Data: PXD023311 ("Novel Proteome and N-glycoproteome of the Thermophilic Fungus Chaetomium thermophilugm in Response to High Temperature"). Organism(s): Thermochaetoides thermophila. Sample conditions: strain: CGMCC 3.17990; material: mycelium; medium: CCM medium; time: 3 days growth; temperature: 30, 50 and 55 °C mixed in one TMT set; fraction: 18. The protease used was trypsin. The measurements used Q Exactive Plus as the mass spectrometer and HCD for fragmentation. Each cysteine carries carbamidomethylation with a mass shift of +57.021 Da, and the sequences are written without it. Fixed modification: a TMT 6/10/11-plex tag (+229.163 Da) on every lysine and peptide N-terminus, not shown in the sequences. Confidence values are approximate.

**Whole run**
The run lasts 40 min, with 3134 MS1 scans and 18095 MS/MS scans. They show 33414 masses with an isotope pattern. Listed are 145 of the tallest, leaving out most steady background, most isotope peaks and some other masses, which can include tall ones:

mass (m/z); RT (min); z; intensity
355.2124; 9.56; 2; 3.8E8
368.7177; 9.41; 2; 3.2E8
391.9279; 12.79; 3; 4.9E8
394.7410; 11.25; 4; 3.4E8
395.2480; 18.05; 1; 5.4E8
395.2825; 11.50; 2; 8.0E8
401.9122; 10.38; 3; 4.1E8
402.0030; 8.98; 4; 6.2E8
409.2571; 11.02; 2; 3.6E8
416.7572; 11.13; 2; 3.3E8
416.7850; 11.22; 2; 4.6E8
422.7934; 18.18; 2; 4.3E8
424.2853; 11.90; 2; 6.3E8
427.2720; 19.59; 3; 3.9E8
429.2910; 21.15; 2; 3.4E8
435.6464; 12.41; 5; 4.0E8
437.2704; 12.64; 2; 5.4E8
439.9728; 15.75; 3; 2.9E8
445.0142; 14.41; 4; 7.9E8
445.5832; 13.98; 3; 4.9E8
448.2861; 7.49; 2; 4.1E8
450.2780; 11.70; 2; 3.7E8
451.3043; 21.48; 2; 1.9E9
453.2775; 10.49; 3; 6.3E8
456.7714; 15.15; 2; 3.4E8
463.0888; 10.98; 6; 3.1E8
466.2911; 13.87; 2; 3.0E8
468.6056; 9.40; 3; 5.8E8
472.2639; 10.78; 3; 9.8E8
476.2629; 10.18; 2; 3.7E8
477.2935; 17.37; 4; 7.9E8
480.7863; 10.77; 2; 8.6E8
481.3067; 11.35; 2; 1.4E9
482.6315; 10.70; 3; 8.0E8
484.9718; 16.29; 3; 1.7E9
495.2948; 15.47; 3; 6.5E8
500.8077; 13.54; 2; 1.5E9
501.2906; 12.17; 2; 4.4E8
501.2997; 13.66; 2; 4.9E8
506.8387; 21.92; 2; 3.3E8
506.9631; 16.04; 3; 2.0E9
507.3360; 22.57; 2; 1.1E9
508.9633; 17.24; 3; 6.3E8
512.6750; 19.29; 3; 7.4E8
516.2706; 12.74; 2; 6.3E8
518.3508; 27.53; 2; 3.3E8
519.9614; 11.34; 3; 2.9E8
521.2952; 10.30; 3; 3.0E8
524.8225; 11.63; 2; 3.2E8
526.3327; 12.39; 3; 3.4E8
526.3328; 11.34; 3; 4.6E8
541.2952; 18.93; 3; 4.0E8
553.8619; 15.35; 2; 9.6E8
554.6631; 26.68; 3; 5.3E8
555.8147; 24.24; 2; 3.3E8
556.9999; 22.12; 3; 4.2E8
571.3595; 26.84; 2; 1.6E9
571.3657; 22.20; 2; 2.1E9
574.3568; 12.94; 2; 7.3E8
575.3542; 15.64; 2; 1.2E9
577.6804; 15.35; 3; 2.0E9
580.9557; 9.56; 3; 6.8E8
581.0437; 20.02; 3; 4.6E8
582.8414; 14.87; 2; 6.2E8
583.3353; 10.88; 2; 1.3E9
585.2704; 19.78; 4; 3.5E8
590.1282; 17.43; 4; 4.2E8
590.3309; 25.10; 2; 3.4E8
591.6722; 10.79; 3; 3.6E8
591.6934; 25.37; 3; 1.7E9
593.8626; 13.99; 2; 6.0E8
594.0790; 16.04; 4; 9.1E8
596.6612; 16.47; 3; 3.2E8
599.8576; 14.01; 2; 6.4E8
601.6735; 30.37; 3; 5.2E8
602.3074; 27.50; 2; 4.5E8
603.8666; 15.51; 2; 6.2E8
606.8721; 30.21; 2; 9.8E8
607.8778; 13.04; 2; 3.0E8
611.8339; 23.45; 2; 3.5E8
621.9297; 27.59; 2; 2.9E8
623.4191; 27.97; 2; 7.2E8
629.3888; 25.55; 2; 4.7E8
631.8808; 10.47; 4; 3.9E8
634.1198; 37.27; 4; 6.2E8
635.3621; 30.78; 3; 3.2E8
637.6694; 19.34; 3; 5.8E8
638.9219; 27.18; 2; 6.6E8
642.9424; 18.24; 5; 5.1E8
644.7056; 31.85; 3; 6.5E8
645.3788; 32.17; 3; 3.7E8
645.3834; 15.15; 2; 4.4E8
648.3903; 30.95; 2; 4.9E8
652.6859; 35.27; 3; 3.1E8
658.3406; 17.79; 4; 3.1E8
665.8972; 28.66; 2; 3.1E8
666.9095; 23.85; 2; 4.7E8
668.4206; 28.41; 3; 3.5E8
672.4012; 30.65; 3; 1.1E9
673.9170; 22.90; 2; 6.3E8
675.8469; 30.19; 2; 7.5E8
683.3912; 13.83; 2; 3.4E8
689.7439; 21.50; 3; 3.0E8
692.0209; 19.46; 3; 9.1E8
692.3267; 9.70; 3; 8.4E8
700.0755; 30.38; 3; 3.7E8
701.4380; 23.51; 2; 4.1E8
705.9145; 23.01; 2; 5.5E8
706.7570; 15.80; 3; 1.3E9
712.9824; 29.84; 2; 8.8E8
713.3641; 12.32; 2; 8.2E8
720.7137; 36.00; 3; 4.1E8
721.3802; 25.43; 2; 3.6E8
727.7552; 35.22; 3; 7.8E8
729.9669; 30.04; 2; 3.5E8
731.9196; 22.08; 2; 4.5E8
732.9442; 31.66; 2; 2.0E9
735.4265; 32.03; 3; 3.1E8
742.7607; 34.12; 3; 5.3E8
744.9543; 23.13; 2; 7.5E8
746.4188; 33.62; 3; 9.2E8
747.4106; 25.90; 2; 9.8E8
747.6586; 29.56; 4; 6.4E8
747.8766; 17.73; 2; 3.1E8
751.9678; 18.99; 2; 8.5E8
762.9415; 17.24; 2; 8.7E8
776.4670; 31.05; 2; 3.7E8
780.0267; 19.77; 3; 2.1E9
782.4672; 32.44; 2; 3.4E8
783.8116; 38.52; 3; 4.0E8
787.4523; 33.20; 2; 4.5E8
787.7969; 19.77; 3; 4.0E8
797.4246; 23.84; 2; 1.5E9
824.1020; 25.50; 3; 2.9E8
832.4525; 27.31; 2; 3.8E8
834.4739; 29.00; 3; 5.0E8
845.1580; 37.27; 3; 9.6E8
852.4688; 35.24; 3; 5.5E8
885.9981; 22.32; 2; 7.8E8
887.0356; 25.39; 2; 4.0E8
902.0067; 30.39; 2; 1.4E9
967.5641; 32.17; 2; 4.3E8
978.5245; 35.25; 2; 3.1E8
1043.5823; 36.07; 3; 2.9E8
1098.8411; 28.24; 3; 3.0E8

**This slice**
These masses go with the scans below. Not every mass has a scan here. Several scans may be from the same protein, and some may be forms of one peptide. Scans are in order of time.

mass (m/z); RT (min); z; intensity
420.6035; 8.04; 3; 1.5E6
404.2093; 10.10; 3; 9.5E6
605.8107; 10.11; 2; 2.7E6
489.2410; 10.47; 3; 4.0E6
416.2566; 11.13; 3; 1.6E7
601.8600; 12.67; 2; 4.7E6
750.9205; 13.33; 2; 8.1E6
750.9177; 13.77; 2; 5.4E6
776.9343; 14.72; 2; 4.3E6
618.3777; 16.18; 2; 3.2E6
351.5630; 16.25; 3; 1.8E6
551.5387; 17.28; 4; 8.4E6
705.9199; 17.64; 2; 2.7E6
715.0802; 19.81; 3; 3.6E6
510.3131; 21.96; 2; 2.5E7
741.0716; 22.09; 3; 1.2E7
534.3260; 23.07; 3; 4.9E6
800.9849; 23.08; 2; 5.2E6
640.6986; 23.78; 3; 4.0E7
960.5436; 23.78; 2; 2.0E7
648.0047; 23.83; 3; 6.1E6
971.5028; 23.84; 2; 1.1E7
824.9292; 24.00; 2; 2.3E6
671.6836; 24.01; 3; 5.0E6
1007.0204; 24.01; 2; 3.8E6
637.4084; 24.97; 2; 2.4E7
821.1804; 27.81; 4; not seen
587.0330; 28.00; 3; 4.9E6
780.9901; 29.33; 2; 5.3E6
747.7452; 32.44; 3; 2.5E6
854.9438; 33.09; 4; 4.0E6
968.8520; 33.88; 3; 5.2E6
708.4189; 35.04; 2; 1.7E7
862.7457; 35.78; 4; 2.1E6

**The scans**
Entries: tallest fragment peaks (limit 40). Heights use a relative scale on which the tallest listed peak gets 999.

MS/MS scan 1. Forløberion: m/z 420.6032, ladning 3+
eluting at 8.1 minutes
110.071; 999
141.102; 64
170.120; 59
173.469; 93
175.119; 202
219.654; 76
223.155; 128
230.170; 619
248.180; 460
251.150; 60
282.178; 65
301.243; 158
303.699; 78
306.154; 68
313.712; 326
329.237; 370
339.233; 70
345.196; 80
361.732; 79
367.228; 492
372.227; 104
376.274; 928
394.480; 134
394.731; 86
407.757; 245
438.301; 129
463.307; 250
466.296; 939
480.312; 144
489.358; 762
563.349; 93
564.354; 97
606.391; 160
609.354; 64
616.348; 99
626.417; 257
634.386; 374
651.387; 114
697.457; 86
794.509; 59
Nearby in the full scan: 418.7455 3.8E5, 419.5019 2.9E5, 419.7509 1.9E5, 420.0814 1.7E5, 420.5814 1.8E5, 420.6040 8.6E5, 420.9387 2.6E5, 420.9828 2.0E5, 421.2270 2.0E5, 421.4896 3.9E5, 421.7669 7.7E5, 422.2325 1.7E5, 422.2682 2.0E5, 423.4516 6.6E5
Assignments: {"110.071": "H immonium", "223.155": "int. HI-CO", "230.170": "whole tag", "251.150": "int. HI", "282.178": "b3²⁺", "301.243": "a1", "306.154": "int. HPA", "313.712": "y3²⁺", "329.237": "b1", "376.274": "y1", "438.301": "a2", "466.296": "b2", "489.358": "y2", "563.349": "b3", "606.391": "a4", "626.417": "y3", "634.386": "b4", "697.457": "y4", "794.509": "y5"}
Putative peptide: VHPAHIK
Match confidence: confident, 99%

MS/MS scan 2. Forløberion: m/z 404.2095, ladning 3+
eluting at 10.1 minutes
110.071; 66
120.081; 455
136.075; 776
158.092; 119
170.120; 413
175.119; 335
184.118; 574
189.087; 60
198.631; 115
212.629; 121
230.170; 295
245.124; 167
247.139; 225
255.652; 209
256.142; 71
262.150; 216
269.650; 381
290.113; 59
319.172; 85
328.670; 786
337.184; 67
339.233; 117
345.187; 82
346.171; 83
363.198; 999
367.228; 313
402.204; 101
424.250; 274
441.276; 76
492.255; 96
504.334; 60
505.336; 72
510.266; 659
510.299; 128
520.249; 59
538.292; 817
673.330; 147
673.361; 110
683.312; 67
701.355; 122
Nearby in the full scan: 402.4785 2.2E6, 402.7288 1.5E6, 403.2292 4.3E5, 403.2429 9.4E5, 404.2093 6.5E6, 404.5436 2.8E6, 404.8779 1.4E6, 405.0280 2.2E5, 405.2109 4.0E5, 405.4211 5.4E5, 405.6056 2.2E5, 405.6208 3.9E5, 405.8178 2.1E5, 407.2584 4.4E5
Assignments: {"110.071": "H immonium", "120.081": "F immonium", "136.075": "Y immonium", "158.092": "y1-NH3", "175.119": "y1", "184.118": "b1²⁺", "189.087": "int. TS", "212.629": "b2²⁺", "230.170": "whole tag", "245.124": "y2-NH3", "262.150": "y2", "269.650": "b3²⁺", "339.233": "a1", "345.187": "y3-H2O", "346.171": "y3-NH3", "363.198": "y3", "367.228": "b1", "424.250": "b2", "492.255": "y4-H2O", "510.266": "y4", "510.299": "a3", "538.292": "b3", "673.330": "y5", "673.361": "a4", "701.355": "b4"}
Putative peptide: HGNYFTSR
Match confidence: confident, 99%

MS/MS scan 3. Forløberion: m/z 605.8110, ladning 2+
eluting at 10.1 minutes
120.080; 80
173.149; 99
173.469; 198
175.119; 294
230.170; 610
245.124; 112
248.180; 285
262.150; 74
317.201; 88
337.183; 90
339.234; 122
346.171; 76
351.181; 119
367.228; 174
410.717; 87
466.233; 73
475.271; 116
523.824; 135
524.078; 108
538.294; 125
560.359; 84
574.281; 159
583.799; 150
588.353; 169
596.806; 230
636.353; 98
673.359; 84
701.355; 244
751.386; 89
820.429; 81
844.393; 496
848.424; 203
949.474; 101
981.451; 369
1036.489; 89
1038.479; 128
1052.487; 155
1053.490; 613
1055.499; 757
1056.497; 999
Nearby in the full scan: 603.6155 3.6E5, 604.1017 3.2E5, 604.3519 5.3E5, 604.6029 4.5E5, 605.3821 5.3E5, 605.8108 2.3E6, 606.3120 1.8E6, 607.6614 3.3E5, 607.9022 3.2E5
Same neutral mass as scan 2, in a different charge state and at about the same time. Recurring here: scan 2's b1, b3, b4, y1 and y2.
Assignments: {"120.080": "F immonium", "175.119": "y1", "230.170": "whole tag", "245.124": "y2-NH3", "262.150": "y2", "339.234": "a1", "346.171": "y3-NH3", "351.181": "b4²⁺", "367.228": "b1", "466.233": "b6-H2O²⁺", "538.294": "b3", "596.806": "prec-H2O²⁺", "673.359": "a4", "701.355": "b4", "820.429": "a5", "844.393": "y7", "848.424": "b5", "949.474": "b6"}
Putative peptide: HGNYFTSR
Match confidence: confident, 99%

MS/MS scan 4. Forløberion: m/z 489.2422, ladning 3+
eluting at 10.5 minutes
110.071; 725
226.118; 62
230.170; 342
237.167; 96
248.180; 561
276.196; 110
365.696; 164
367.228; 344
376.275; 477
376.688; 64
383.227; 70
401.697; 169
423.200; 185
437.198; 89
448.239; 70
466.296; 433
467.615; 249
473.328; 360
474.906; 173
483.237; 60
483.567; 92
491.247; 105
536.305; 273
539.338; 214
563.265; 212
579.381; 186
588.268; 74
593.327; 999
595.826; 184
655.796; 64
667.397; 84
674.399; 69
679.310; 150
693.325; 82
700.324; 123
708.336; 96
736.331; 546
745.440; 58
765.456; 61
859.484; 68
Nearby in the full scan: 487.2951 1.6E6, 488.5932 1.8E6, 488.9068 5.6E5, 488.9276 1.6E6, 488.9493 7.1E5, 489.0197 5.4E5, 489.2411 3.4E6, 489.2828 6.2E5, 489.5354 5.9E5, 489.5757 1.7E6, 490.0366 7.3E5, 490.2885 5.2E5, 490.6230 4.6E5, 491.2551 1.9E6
Assignments: none made
Putative peptide: none found

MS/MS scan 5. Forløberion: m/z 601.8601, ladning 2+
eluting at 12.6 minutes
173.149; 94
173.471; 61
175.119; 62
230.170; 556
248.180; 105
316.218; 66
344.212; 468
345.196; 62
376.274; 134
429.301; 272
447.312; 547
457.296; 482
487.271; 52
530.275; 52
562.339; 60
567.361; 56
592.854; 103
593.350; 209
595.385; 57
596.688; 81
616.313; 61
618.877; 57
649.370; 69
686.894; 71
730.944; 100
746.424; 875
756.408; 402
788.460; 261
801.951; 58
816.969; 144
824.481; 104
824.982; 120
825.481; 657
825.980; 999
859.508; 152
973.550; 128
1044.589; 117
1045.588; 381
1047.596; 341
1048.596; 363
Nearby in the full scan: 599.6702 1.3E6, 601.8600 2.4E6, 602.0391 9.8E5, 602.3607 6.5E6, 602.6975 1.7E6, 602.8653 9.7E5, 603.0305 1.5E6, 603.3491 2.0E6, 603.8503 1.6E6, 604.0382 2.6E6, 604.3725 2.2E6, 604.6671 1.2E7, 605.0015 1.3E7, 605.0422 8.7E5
Assignments: {"230.170": "whole tag", "316.218": "a1", "344.212": "b1", "376.274": "y1", "429.301": "a2", "447.312": "y2", "457.296": "b2", "562.339": "y3", "592.854": "prec-H2O²⁺", "593.350": "prec-NH3²⁺", "649.370": "y4", "746.424": "y5", "756.408": "b5", "859.508": "y6"}
Putative peptide: NLPSDAK
Match confidence: confident, 99%

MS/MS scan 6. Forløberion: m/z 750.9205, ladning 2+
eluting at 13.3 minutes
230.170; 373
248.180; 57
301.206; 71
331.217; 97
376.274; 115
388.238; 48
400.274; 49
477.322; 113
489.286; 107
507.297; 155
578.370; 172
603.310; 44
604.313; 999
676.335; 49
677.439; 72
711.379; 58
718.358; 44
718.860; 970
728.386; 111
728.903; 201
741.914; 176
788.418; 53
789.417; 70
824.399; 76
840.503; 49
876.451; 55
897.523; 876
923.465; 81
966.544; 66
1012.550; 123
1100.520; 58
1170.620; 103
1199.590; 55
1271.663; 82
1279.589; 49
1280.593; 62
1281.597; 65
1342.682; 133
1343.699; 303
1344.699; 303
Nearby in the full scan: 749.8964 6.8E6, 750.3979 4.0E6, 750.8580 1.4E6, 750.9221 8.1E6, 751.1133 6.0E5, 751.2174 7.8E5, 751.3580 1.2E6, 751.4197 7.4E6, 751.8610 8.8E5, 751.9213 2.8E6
Assignments: {"230.170": "whole tag", "331.217": "b1", "376.274": "y1", "388.238": "b2", "477.322": "y2", "489.286": "b3", "578.370": "y3", "604.313": "b4", "677.439": "y4", "741.914": "prec-H2O²⁺", "824.399": "b6", "840.503": "y5", "897.523": "y6", "923.465": "b7", "1012.550": "y7", "1170.620": "y9"}
Putative peptide: TGTN[Deamidated]GYVTTK
Match confidence: confident, 99%

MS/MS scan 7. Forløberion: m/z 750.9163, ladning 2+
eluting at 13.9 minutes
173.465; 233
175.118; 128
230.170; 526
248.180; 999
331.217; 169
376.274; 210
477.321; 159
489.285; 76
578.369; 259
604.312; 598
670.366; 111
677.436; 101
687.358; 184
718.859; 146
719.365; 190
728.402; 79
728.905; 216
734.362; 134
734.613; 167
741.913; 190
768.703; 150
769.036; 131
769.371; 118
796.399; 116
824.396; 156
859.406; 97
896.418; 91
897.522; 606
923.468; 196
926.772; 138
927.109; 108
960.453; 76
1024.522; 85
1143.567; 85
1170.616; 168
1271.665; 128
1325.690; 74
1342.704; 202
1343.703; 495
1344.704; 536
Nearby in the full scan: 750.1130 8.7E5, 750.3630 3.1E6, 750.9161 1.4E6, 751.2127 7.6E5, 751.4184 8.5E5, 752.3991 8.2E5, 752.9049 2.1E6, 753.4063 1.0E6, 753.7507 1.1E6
The same precursor as scan 6. Recurring here: that scan's b6, b7, y1, y2, y3, y4, y6 and y9.
Assignments: {"230.170": "whole tag", "331.217": "b1", "376.274": "y1", "477.321": "y2", "489.285": "b3", "578.369": "y3", "604.312": "b4", "677.436": "y4", "741.913": "prec-H2O²⁺", "796.399": "a6", "824.396": "b6", "897.522": "y6", "923.468": "b7", "1170.616": "y9"}
Putative peptide: TGTN[Deamidated]GYVTTK
Match confidence: confident, 99%

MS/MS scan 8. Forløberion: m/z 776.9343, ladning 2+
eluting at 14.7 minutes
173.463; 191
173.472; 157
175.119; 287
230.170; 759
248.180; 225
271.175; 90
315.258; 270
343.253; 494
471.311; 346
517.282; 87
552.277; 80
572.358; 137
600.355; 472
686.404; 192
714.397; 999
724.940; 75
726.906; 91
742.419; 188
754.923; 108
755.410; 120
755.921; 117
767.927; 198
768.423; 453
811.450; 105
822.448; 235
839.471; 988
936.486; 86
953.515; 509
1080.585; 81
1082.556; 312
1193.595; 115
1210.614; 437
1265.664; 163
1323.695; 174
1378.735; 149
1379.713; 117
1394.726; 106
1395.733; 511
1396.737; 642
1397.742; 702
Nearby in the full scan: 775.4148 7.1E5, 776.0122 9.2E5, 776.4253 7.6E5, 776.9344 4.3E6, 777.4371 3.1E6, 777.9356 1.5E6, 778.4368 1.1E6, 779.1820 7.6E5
Assignments: {"175.119": "y1", "230.170": "whole tag", "271.175": "y2-NH3", "315.258": "a1", "343.253": "b1", "471.311": "b2", "552.277": "int. PPTAGQ", "572.358": "a3", "600.355": "b3", "686.404": "a4", "714.397": "b4", "742.419": "y7", "767.927": "prec-H2O²⁺", "768.423": "prec-NH3²⁺", "811.450": "b5", "822.448": "y8-NH3", "839.471": "y8", "936.486": "y9-NH3", "953.515": "y9", "1080.585": "b8", "1082.556": "y10", "1193.595": "y11-NH3", "1210.614": "y11", "1265.664": "b10"}
Putative peptide: LQENPPTAGQIR
Match confidence: confident, 99%

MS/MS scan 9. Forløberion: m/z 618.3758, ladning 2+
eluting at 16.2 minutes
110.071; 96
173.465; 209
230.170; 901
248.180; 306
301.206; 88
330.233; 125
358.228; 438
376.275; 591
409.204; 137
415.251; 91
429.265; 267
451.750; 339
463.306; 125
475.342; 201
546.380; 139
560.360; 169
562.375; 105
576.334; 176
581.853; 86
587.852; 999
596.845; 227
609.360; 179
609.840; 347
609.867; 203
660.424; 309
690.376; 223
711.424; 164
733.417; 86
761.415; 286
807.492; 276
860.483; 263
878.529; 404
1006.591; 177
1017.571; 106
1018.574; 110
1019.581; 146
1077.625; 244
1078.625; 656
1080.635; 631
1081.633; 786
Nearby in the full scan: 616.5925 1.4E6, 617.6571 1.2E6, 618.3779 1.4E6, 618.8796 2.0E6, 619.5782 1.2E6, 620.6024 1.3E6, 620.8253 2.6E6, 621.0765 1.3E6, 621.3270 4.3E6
Assignments: {"230.170": "whole tag", "330.233": "a1", "358.228": "b1", "376.275": "y1", "429.265": "b2", "475.342": "y2", "546.380": "y3", "576.334": "b3", "609.867": "prec-NH3²⁺", "660.424": "y4", "690.376": "b4", "733.417": "a5", "761.415": "b5", "807.492": "y5", "860.483": "b6", "878.529": "y6"}
Putative peptide: QAFNAVK
Match confidence: confident, 99%

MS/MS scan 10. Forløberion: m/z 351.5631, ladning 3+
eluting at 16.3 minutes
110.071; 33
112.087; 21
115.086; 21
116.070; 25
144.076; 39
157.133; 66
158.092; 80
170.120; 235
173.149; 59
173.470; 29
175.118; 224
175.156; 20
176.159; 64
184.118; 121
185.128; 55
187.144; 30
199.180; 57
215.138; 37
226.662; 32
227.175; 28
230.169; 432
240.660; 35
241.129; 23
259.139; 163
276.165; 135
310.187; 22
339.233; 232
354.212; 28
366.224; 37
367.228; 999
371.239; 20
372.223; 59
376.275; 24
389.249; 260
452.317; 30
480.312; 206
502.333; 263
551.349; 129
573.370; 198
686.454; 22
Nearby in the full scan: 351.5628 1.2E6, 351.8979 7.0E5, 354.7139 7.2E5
Assignments: {"110.071": "H immonium", "112.087": "R-NH3 immonium", "157.133": "int. LA-CO", "158.092": "y1-NH3", "175.118": "y1", "184.118": "b1²⁺", "185.128": "int. LA", "187.144": "int. LT-CO", "199.180": "int. LL-CO", "215.138": "int. LT", "227.175": "int. LL", "230.169": "whole tag", "240.660": "b2²⁺", "259.139": "y2-NH3", "276.165": "y2", "339.233": "a1", "367.228": "b1", "371.239": "y3-H2O", "372.223": "y3-NH3", "389.249": "y3", "452.317": "a2", "480.312": "b2", "502.333": "y4", "551.349": "b3", "573.370": "y5", "686.454": "y6"}
Putative peptide: HLALLTR
Match confidence: confident, 99%

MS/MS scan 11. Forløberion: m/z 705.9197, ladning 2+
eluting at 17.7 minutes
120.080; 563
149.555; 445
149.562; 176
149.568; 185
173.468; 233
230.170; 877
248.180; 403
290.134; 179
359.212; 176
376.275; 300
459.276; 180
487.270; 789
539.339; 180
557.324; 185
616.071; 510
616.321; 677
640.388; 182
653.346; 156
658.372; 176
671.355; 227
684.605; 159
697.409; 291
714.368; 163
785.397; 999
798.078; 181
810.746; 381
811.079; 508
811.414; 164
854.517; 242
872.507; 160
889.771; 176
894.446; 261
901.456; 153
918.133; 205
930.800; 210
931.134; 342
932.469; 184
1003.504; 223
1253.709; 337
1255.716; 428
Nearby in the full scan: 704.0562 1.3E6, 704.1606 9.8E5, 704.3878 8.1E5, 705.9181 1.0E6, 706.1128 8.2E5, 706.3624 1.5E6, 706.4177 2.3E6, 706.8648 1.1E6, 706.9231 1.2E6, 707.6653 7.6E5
Assignments: {"230.170": "whole tag", "376.275": "y1", "539.339": "y2", "557.324": "b3", "640.388": "y3", "658.372": "b4", "697.409": "prec-NH3²⁺", "854.517": "y5", "872.507": "b6"}
Putative peptide: NNVTLTYK
Match confidence: probable, 90%

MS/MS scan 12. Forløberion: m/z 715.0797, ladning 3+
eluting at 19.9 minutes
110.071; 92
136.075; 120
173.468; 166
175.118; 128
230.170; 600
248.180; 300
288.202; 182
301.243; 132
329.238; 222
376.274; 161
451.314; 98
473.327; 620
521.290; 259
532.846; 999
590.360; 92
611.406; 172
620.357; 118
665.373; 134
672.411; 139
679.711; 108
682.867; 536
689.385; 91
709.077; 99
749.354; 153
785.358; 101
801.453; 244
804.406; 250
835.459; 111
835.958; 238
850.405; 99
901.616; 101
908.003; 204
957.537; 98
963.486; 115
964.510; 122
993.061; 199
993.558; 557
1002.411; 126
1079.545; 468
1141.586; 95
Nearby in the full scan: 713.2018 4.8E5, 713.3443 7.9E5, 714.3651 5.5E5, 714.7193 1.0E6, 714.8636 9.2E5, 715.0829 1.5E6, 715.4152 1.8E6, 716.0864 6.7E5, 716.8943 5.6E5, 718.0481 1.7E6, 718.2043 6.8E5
Assignments: {"136.075": "Y immonium", "230.170": "whole tag", "301.243": "a1", "329.238": "b1", "376.274": "y1", "451.314": "y4²⁺", "473.327": "y2", "532.846": "y5²⁺", "590.360": "y6²⁺", "672.411": "b4", "709.077": "prec-H2O³⁺", "801.453": "b5", "835.958": "b10²⁺", "901.616": "y4", "908.003": "y11²⁺", "964.510": "b6", "1079.545": "b7"}
Putative peptide: VTIEEYN[Deamidated]YAKPK
Match confidence: confident, 99%

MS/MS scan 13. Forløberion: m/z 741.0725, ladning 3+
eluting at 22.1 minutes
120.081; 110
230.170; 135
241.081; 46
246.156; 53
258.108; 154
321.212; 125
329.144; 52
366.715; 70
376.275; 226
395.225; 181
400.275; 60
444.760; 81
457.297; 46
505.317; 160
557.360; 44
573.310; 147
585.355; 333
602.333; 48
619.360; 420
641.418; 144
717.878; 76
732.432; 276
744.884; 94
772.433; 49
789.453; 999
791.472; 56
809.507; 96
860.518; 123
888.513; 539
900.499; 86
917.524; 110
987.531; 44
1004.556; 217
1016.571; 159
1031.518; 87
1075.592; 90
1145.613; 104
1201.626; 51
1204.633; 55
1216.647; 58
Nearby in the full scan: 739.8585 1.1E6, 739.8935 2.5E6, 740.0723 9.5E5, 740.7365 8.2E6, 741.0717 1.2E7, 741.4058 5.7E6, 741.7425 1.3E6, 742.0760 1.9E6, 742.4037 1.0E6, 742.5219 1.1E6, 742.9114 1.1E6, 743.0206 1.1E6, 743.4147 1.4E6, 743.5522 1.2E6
Assignments: {"120.081": "F immonium", "230.170": "whole tag", "258.108": "int. QE", "329.144": "int. QEA", "376.275": "y1", "400.275": "b2", "457.297": "b3", "505.317": "y2", "557.360": "a4", "585.355": "b4", "602.333": "y3-NH3", "619.360": "y3", "860.518": "a7", "888.513": "b7", "900.499": "y6-NH3", "917.524": "y6", "987.531": "y7-NH3", "1004.556": "y7", "1016.571": "b8", "1075.592": "y8", "1145.613": "b9", "1204.633": "y9", "1216.647": "b10"}
Putative peptide: AVGQFGVQEASQGLNEK as its M+1 isotope
Match confidence: confident, 99%

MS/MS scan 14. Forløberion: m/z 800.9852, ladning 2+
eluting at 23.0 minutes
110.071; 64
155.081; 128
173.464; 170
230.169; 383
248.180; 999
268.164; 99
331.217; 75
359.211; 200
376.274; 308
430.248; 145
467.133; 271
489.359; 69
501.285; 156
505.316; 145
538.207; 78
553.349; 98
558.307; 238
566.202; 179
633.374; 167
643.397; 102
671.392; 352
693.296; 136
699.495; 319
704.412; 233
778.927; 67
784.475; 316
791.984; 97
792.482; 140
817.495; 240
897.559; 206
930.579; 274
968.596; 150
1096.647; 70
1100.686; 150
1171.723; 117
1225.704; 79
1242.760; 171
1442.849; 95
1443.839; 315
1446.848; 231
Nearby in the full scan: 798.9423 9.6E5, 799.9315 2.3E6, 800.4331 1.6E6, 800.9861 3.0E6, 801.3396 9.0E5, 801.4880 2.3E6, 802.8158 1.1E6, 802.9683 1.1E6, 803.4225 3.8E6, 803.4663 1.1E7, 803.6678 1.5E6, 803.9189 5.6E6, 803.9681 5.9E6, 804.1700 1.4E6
Assignments: {"230.169": "whole tag", "331.217": "a1", "359.211": "b1", "376.274": "y1", "430.248": "b2", "501.285": "b3", "505.316": "y2", "558.307": "b4", "633.374": "y3", "643.397": "a5", "671.392": "b5", "704.412": "y4", "784.475": "b6", "791.984": "prec-H2O²⁺", "792.482": "prec-H2O²⁺+i", "817.495": "y5", "897.559": "b7", "930.579": "y6", "968.596": "b8", "1096.647": "b9", "1100.686": "y8", "1171.723": "y9", "1225.704": "b10", "1242.760": "y10"}
Putative peptide: EAAGIILAQEK
Match confidence: confident, 99%

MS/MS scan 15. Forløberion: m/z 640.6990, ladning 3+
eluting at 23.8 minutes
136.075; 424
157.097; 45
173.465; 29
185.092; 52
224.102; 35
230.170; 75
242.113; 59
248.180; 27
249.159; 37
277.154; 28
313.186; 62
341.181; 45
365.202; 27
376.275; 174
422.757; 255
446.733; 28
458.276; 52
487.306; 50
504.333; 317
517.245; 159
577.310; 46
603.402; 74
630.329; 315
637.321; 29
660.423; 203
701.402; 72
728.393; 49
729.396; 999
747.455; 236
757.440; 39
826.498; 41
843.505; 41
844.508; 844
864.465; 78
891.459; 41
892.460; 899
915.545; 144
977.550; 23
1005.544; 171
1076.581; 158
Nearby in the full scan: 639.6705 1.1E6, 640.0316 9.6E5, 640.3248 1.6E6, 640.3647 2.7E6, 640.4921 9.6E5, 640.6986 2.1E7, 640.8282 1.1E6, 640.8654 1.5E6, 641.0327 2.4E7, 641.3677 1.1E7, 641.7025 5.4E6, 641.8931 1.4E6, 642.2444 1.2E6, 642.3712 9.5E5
Assignments: {"136.075": "Y immonium", "157.097": "int. GV", "185.092": "int. PS", "224.102": "int. PSG-H2O", "230.170": "whole tag", "242.113": "int. PSG", "249.159": "int. YI-CO", "277.154": "int. YI", "341.181": "int. PSGV", "376.275": "y1", "422.757": "y6²⁺", "458.276": "y7²⁺", "487.306": "y2-NH3", "504.333": "y2", "517.245": "b3", "603.402": "y3", "630.329": "b4", "660.423": "y4", "701.402": "a5", "729.396": "b5", "747.455": "y5", "826.498": "y6-H2O", "844.508": "y6", "864.465": "a6", "892.460": "b6", "915.545": "y7", "977.550": "a7", "1005.544": "b7", "1076.581": "b8"}
Putative peptide: DGDLVYIAPSGVQK
Match confidence: confident, 99%

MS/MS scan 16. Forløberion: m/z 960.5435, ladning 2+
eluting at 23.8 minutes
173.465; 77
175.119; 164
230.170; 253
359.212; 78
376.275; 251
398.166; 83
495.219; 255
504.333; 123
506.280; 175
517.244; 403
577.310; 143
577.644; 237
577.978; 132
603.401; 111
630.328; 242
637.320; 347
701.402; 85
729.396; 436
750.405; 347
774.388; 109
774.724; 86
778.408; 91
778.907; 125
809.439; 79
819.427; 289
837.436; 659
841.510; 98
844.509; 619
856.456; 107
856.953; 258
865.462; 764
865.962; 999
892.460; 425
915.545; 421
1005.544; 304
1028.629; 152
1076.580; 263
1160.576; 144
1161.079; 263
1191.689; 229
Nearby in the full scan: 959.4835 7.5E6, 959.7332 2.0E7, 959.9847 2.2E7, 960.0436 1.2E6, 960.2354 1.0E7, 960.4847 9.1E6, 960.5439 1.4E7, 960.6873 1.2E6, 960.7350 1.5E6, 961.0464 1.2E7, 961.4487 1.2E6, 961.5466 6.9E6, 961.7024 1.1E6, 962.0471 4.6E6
The same neutral mass as scan 15, at another charge and at about the same time. Recurring here: scan 15's b6, b7, b8, y1, y2, y3, y6 and y7.
Assignments: {"230.170": "whole tag", "376.275": "y1", "504.333": "y2", "517.244": "b3", "603.401": "y3", "630.328": "b4", "701.402": "a5", "729.396": "b5", "844.509": "y6", "892.460": "b6", "915.545": "y7", "1005.544": "b7", "1028.629": "y8", "1076.580": "b8", "1191.689": "y9"}
Putative peptide: DGDLVYIAPSGVQK
Match confidence: confident, 99%
Apparently also in the isolation window: EFMLSPPQGDALPAGSYDPGRDTYQAPPKDR [z=4] - y1 175.119, b2 506.280, b3 637.320, b4 750.405, b5 837.436, y5 841.510

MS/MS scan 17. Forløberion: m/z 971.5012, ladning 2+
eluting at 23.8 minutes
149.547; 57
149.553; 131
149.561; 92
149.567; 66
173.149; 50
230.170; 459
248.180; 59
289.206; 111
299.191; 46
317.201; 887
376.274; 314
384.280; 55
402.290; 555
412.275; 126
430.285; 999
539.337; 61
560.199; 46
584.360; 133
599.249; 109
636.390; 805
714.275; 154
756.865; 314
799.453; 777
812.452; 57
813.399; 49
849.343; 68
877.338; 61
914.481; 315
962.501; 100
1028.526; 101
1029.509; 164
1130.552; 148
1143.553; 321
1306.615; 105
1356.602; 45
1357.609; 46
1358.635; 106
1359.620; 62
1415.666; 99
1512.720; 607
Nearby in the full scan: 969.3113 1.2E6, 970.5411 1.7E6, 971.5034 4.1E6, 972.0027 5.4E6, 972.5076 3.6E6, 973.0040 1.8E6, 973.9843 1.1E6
Assignments: {"230.170": "whole tag", "289.206": "a1", "317.201": "b1", "376.274": "y1", "402.290": "a2", "412.275": "b2-H2O", "430.285": "b2", "539.337": "y2", "560.199": "int. PMTDD", "584.360": "b4", "599.249": "int. PGPMTD", "636.390": "y3", "756.865": "y11²⁺", "799.453": "y4", "812.452": "b6", "813.399": "y12²⁺", "914.481": "y5", "962.501": "prec-H2O²⁺", "1028.526": "b8", "1029.509": "y6", "1130.552": "y7", "1143.553": "b9", "1306.615": "b10", "1358.635": "y9", "1415.666": "y10", "1512.720": "y11"}
Putative peptide: SIPGPMTDDYPYK
Match confidence: confident, 99%

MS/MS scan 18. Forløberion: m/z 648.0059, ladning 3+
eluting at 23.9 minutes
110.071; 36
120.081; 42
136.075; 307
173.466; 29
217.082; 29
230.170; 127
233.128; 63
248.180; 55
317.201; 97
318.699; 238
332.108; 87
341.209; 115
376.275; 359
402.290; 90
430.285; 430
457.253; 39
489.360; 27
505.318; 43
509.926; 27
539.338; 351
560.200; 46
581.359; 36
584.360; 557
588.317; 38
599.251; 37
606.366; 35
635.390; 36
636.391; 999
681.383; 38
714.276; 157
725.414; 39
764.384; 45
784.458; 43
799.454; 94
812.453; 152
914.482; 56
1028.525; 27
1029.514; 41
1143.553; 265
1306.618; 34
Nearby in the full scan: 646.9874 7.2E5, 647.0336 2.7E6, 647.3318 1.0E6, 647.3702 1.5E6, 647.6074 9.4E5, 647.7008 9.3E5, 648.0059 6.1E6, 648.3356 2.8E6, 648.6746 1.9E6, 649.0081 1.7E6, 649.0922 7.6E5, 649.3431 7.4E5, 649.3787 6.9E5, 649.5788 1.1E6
Same neutral mass as scan 17, in a different charge state and at about the same time. The peaks in common include that scan's b9, b10, y1, y2, y3, y4, y5 and y6.
Assignments: {"136.075": "Y immonium", "217.082": "int. TD", "230.170": "whole tag", "317.201": "b1", "318.699": "y3²⁺", "332.108": "int. TDD", "376.275": "y1", "402.290": "a2", "430.285": "b2", "539.338": "y2", "560.200": "int. PMTDD", "584.360": "b4", "599.251": "int. PGPMTD", "636.391": "y3", "784.458": "a6", "799.454": "y4", "812.453": "b6", "914.482": "y5", "1028.525": "b8", "1029.514": "y6", "1143.553": "b9", "1306.618": "b10"}
Putative peptide: SIPGPMTDDYPYK
Match confidence: confident, 99%

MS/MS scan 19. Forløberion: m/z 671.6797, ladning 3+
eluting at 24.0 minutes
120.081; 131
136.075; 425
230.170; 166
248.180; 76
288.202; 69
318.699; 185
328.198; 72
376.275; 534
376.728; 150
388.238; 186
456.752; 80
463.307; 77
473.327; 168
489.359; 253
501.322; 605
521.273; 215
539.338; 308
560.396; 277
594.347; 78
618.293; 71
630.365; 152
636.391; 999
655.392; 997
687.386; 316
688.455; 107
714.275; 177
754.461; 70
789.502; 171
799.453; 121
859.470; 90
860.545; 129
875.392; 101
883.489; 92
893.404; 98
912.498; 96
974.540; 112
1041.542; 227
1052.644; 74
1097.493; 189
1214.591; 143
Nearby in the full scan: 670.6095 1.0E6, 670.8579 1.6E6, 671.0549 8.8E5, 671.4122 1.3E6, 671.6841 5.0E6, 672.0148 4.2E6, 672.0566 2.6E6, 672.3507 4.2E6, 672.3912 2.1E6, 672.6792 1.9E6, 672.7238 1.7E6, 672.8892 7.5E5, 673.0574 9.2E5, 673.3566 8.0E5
Relative to scan 18, this peptide measures about 71.02 Da heavier. Recurring here: scan 18's y1, y2, y3, y3²⁺ and y4. Shifted by that mass: scan 18's b4 to 655.392 (b5 here), b6 to 883.489 (b7 here), b9 to 1214.591 (b10 here).
Assignments: {"136.075": "Y immonium", "230.170": "whole tag", "318.699": "y3²⁺", "376.275": "y1", "388.238": "b2", "473.327": "a3", "501.322": "b3", "539.338": "y2", "636.391": "y3", "655.392": "b5", "799.453": "y4", "883.489": "b7", "1214.591": "b10"}
Putative peptide: ASIPGPMTDDYPYK
Match confidence: confident, 99%

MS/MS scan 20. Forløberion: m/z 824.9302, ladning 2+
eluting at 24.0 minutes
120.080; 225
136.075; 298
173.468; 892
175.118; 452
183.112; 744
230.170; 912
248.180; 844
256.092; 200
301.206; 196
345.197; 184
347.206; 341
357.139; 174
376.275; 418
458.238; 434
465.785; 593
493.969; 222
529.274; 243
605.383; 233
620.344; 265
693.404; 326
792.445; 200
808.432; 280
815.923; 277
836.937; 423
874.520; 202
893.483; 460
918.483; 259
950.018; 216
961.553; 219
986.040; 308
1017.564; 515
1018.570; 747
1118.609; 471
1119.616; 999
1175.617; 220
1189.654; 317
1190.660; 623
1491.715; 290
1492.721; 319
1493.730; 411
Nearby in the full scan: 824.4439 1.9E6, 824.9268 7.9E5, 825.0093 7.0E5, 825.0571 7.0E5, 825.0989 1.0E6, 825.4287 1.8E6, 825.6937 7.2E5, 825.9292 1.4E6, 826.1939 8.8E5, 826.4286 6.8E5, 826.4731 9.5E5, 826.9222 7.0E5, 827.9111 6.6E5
Assignments: {"175.118": "y1", "230.170": "whole tag", "345.197": "b1", "815.923": "prec-H2O²⁺", "918.483": "y10", "1175.617": "y13"}
Putative peptide: DEGSIGGTVMALGGR
Match confidence: probable, 90%

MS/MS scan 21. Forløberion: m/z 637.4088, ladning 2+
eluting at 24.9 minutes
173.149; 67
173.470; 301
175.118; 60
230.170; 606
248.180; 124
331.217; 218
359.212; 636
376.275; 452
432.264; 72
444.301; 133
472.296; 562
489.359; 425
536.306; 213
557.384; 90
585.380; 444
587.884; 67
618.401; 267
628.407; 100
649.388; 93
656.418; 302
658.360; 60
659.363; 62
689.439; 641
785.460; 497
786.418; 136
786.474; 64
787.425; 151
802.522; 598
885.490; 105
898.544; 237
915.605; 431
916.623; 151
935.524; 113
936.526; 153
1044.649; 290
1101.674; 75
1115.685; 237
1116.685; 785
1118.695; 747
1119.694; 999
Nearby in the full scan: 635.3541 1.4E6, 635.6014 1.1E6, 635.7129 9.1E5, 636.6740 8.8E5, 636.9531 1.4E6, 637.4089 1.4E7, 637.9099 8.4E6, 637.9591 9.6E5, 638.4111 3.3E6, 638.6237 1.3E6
Assignments: {"230.170": "whole tag", "331.217": "a1", "359.212": "b1", "376.275": "y1", "444.301": "a2", "472.296": "b2", "489.359": "y2", "557.384": "a3", "585.380": "b3", "618.401": "y3", "628.407": "prec-H2O²⁺", "656.418": "b4", "689.439": "y4", "785.460": "b5", "802.522": "y5", "898.544": "b6", "915.605": "y6"}
Putative peptide: EIIAELK
Match confidence: confident, 99%

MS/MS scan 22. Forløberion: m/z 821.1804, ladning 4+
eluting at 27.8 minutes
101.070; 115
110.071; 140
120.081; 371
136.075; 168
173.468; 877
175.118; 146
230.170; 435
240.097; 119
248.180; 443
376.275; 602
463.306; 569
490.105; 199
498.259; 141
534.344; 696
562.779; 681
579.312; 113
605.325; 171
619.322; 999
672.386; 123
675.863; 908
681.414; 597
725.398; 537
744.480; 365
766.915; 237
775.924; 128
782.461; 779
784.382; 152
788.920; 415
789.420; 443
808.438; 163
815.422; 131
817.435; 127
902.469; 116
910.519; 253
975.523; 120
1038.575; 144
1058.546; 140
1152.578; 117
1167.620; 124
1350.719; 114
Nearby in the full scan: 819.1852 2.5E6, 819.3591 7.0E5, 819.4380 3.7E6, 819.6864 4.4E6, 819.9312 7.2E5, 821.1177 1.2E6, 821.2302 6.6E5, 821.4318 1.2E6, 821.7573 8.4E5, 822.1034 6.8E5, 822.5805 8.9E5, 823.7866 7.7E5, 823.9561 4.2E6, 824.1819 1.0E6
Assignments: {"101.070": "Q immonium", "110.071": "H immonium", "120.081": "F immonium", "230.170": "whole tag", "376.275": "y1", "463.306": "y2", "498.259": "b7²⁺", "534.344": "y3", "562.779": "b8²⁺", "619.322": "b9²⁺", "672.386": "b4", "675.863": "b10²⁺", "681.414": "y4", "725.398": "b11²⁺", "766.915": "b12-H2O²⁺", "775.924": "b12²⁺", "782.461": "y5", "817.435": "b13-H2O²⁺", "910.519": "y6", "1038.575": "y7", "1167.620": "y8", "1350.719": "b10"}
Putative peptide: TQNVHGEEIIVTTTSQFEQQTFASK
Match confidence: confident, 99%

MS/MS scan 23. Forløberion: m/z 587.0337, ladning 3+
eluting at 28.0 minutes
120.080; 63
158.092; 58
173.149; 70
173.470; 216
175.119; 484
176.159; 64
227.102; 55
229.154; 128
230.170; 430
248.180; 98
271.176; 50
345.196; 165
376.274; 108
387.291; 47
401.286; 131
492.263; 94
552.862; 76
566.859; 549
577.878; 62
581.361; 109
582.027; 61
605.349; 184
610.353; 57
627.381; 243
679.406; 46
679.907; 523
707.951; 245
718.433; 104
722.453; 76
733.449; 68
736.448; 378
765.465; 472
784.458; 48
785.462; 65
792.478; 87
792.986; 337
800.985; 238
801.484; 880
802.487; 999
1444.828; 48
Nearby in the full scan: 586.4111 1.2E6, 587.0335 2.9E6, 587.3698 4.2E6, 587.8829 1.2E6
Assignments: none made
Putative peptide: no confident match

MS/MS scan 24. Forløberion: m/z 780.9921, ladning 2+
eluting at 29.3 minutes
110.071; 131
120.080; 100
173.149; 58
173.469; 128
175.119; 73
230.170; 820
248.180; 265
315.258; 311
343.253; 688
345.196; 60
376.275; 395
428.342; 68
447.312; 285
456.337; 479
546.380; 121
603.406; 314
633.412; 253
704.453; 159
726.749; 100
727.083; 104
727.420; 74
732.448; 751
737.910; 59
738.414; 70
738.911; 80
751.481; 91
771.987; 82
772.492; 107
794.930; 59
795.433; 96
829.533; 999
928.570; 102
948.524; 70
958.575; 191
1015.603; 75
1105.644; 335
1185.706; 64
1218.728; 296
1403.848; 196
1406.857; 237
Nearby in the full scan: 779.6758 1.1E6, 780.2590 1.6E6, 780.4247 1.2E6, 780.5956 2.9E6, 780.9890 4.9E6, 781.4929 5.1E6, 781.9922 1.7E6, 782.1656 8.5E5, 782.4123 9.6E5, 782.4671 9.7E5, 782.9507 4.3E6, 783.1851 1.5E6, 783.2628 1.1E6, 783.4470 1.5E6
Assignments: {"120.080": "F immonium", "230.170": "whole tag", "315.258": "a1", "343.253": "b1", "376.275": "y1", "428.342": "a2", "447.312": "y2", "456.337": "b2", "546.380": "y3", "603.406": "b3", "633.412": "y4", "704.453": "a4", "732.448": "b4", "771.987": "prec-H2O²⁺", "772.492": "prec-H2O²⁺+i", "829.533": "y6", "928.570": "b6", "958.575": "y7", "1015.603": "b7", "1105.644": "y8", "1185.706": "b9", "1218.728": "y9"}
Putative peptide: IIFEPVSVAK
Match confidence: confident, 99%

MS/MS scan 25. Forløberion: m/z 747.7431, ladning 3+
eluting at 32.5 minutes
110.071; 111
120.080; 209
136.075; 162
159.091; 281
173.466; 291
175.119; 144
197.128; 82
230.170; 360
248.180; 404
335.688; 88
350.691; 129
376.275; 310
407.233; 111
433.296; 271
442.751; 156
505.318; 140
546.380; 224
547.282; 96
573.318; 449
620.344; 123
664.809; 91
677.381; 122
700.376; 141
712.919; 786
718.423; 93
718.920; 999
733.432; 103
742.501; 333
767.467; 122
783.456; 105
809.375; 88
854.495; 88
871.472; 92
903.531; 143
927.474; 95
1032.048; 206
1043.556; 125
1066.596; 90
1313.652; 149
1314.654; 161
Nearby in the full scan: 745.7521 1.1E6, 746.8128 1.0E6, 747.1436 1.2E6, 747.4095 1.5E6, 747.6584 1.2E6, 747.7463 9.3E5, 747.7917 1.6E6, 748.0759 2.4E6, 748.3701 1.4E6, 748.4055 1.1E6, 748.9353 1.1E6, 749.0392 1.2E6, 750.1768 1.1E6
Assignments: {"110.071": "H immonium", "120.080": "F immonium", "136.075": "Y immonium", "159.091": "W immonium", "230.170": "whole tag", "350.691": "b3²⁺", "376.275": "y1", "407.233": "b4²⁺", "442.751": "b5²⁺", "505.318": "y2", "620.344": "y3", "700.376": "b3", "733.432": "y4", "903.531": "y6", "1066.596": "y7"}
Putative peptide: FWHLAYQYGLLDEK
Match confidence: probable, 95%

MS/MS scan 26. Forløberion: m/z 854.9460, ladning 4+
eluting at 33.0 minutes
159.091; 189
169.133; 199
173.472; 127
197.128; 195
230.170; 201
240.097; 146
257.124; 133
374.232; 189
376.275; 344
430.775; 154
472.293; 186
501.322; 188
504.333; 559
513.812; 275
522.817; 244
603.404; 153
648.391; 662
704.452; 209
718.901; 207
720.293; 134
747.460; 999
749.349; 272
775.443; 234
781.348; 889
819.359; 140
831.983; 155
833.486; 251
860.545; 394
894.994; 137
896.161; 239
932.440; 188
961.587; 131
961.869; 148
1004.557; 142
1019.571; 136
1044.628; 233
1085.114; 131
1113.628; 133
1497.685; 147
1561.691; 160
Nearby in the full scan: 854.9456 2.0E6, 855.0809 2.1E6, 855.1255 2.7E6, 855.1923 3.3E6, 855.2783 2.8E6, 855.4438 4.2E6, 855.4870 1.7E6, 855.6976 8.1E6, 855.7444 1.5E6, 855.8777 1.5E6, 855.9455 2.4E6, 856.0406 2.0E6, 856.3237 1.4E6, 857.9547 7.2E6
Assignments: {"169.133": "int. PV-CO", "197.128": "int. PV", "230.170": "whole tag", "257.124": "int. QQ", "501.322": "b3", "648.391": "b4", "720.293": "y5", "747.460": "b5", "749.349": "y13-CH4SO²⁺", "781.348": "y13²⁺", "819.359": "y6", "860.545": "b6", "932.440": "y7", "961.587": "b7", "1044.628": "b8-H2O", "1497.685": "y13-CH4SO", "1561.691": "y13"}
Putative peptide: TAVFVLTTLQQVEPVPGECSVLVM[Oxidation]CHTR
Match confidence: probable, 90%

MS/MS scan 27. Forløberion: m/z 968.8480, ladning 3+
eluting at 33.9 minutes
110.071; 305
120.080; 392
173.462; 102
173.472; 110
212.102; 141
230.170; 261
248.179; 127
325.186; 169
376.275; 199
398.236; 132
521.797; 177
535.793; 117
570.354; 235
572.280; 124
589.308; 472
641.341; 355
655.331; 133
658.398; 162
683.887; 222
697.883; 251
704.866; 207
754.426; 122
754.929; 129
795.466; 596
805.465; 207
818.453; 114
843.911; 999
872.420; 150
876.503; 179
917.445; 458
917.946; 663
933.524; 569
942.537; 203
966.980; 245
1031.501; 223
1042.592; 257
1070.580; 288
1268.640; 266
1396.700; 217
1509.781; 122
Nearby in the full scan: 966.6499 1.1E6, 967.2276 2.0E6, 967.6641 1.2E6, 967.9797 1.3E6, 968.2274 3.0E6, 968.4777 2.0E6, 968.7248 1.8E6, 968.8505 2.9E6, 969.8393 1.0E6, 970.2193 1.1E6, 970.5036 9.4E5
Assignments: {"110.071": "H immonium", "120.080": "F immonium", "212.102": "int. PN", "230.170": "whole tag", "325.186": "int. PNL", "535.793": "b8²⁺", "572.280": "y5-NH3", "589.308": "y5", "641.341": "b10²⁺", "658.398": "b4", "697.883": "b11²⁺", "754.426": "b12²⁺", "754.929": "b12²⁺+i", "805.465": "b5", "818.453": "b13²⁺", "876.503": "b6", "933.524": "b7", "1042.592": "a8", "1070.580": "b8", "1268.640": "y11", "1396.700": "y12", "1509.781": "y13"}
Putative peptide: VSELFAGHPNLIQGFNTFLPPGYR as its M+1 isotope
Match confidence: probable, 90%

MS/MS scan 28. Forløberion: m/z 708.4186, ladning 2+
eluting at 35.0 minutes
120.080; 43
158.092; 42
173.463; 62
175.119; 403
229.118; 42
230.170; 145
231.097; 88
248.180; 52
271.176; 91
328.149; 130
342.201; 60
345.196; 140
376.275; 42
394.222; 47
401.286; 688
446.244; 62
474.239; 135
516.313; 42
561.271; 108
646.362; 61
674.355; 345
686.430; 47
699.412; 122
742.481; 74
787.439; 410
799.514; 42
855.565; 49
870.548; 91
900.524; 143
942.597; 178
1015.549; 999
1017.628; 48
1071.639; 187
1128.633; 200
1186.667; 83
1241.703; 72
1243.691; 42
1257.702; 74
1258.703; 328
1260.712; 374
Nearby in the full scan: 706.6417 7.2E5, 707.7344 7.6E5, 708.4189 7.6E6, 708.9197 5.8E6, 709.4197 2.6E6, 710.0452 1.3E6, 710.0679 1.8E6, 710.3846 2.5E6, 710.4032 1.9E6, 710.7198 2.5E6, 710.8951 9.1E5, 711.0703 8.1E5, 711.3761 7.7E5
Assignments: {"158.092": "y1-NH3", "175.119": "y1", "229.118": "int. LD", "230.170": "whole tag", "271.176": "y2-NH3", "342.201": "int. LLD", "345.196": "b1", "401.286": "y3", "446.244": "a2", "474.239": "b2", "516.313": "y4", "561.271": "b3", "646.362": "a4", "674.355": "b4", "699.412": "prec-H2O²⁺", "742.481": "y6", "787.439": "b5", "855.565": "y7", "900.524": "b6", "942.597": "y8", "1015.549": "b7", "1071.639": "y9", "1128.633": "b8"}
Putative peptide: DESLLLDLLR
Match confidence: confident, 99%

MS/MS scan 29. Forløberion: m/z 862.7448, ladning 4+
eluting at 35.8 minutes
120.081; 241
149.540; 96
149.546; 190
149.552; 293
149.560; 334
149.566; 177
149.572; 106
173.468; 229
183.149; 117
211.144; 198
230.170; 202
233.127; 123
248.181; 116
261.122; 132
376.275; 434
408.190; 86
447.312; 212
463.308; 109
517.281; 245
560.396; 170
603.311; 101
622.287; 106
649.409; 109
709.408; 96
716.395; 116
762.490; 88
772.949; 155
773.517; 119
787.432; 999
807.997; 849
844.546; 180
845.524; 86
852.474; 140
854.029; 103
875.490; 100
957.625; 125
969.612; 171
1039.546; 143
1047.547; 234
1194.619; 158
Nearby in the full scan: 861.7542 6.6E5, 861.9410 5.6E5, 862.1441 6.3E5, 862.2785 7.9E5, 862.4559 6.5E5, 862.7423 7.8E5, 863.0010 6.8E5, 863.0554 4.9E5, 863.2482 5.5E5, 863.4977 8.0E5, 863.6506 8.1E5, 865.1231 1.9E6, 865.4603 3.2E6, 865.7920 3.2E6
Assignments: {"120.081": "F immonium", "183.149": "int. PL-CO", "211.144": "int. PL", "230.170": "whole tag", "233.127": "int. PY-CO", "261.122": "int. PY", "376.275": "y1", "408.190": "int. PYF", "447.312": "y2", "560.396": "y3", "603.311": "b3", "622.287": "int. PYFVD", "716.395": "b4", "787.432": "b5", "807.997": "y15²⁺", "844.546": "y7", "957.625": "y8", "969.612": "y18²⁺", "1047.547": "b7", "1194.619": "b8"}
Putative peptide: VNCLAPYFVDTPLLPPAAHALLAGGVLAK as its M+1 isotope
Match confidence: probable, 90%

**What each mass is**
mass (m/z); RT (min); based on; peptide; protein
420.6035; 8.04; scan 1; VHPAHIK; C3H1-type domain-containing protein (G0SE68)
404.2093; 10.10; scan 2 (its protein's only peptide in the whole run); HGNYFTSR; Integral membrane protein (G0SFL8) (rests on one peptide)
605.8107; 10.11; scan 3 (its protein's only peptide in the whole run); HGNYFTSR; Integral membrane protein (G0SFL8) (rests on one peptide)
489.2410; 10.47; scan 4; unknown; -
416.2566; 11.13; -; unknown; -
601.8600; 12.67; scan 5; NLPSDAK; Putative paired amphipathic helix protein (G0SBV5)
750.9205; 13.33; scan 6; TGTN[Deamidated]GYVTTK; N-acetylmuramoyl-L-alanine amidase (G0RZV3)
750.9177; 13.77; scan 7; TGTN[Deamidated]GYVTTK; N-acetylmuramoyl-L-alanine amidase (G0RZV3)
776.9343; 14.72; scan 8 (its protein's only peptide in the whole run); LQENPPTAGQIR; NADH dehydrogenase [ubiquinone] iron-sulfur protein 5 (G0SG48) (rests on one peptide)
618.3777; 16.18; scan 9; QAFNAVK; C3H1-type domain-containing protein (G0SE68)
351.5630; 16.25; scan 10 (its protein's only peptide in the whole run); HLALLTR; WD40 domain-containing protein (G0S6C2) (rests on one peptide)
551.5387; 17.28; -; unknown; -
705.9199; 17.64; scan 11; NNVTLTYK; Putative pre-mRNA splicing factor (G0SFL3)
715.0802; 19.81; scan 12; VTIEEYN[Deamidated]YAKPK; N-acetylmuramoyl-L-alanine amidase (G0RZV3)
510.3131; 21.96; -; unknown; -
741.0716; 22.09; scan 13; AVGQFGVQEASQGLNEK as its M+1 isotope; Putative paired amphipathic helix protein (G0SBV5)
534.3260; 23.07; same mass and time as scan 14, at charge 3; EAAGIILAQEK; Carbohydrate kinase PfkB domain-containing protein (G0SBN7)
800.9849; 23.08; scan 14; EAAGIILAQEK; Carbohydrate kinase PfkB domain-containing protein (G0SBN7)
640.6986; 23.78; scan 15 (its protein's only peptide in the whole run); DGDLVYIAPSGVQK; MDE1 (rests on one peptide)
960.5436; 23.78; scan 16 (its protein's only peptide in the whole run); DGDLVYIAPSGVQK; MDE1 (rests on one peptide)
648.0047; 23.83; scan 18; SIPGPMTDDYPYK; N-acetylmuramoyl-L-alanine amidase (G0RZV3)
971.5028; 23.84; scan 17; SIPGPMTDDYPYK; N-acetylmuramoyl-L-alanine amidase (G0RZV3)
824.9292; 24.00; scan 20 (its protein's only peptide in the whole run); DEGSIGGTVMALGGR; Uncharacterized protein (G0SBN9) (rests on one peptide)
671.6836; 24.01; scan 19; ASIPGPMTDDYPYK; N-acetylmuramoyl-L-alanine amidase (G0RZV3)
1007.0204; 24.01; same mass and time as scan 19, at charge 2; ASIPGPMTDDYPYK; N-acetylmuramoyl-L-alanine amidase (G0RZV3)
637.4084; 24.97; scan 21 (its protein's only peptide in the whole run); EIIAELK; 2-nitropropane dioxygenase-like protein (G0SGG5) (rests on one peptide)
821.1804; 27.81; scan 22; TQNVHGEEIIVTTTSQFEQQTFASK; Putative pre-mRNA splicing factor (G0SFL3)
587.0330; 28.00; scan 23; unknown; -
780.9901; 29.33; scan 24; IIFEPVSVAK; Carbohydrate kinase PfkB domain-containing protein (G0SBN7)
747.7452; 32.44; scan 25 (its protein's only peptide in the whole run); FWHLAYQYGLLDEK; Glutathione S-transferase-like protein (G0SHG9) (rests on one peptide)
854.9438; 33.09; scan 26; TAVFVLTTLQQVEPVPGECSVLVM[Oxidation]CHTR; ATP-dependent RNA helicase SUB2 (G0S189)
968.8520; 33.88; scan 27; VSELFAGHPNLIQGFNTFLPPGYR as its M+1 isotope; Putative paired amphipathic helix protein (G0SBV5)
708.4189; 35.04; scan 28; DESLLLDLLR; Putative paired amphipathic helix protein (G0SBV5)
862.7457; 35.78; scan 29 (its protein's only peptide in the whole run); VNCLAPYFVDTPLLPPAAHALLAGGVLAK as its M+1 isotope; NAD(P)-binding protein (G0S1T2) (rests on one peptide)

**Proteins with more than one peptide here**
- Scans 1 and 9: 2 peptides of C3H1-type domain-containing protein (CTHT_0062660, G0SE68, Chaetomium thermophilum). These scans cover residues 593-599 and 1294-1300 of its 1604 residues.
- Scans 5, 13, 27 and 28: 4 peptides of Putative paired amphipathic helix protein (CTHT_0054930, G0SBV5, Chaetomium thermophilum). These scans cover residues 501-524, 1182-1191, 1594-1600 and 1934-1950 of its 1974 residues.
- Scans 6, 7, 12, 17, 18 and 19: 4 peptides of N-acetylmuramoyl-L-alanine amidase (CTHT_0004320, G0RZV3, Chaetomium thermophilum). These scans cover residues 84-93, 103-116 and 207-218 of its 237 residues.
- Scans 11 and 22: 2 peptides of Putative pre-mRNA splicing factor (CTHT_0071250, G0SFL3, Chaetomium thermophilum). These scans cover residues 986-993 and 2019-2043 of its 2309 residues.
- Scans 14 and 24: 2 peptides of Carbohydrate kinase PfkB domain-containing protein (CTHT_0054230, G0SBN7, Chaetomium thermophilum). These scans cover residues 241-251 and 571-580 of its 818 residues.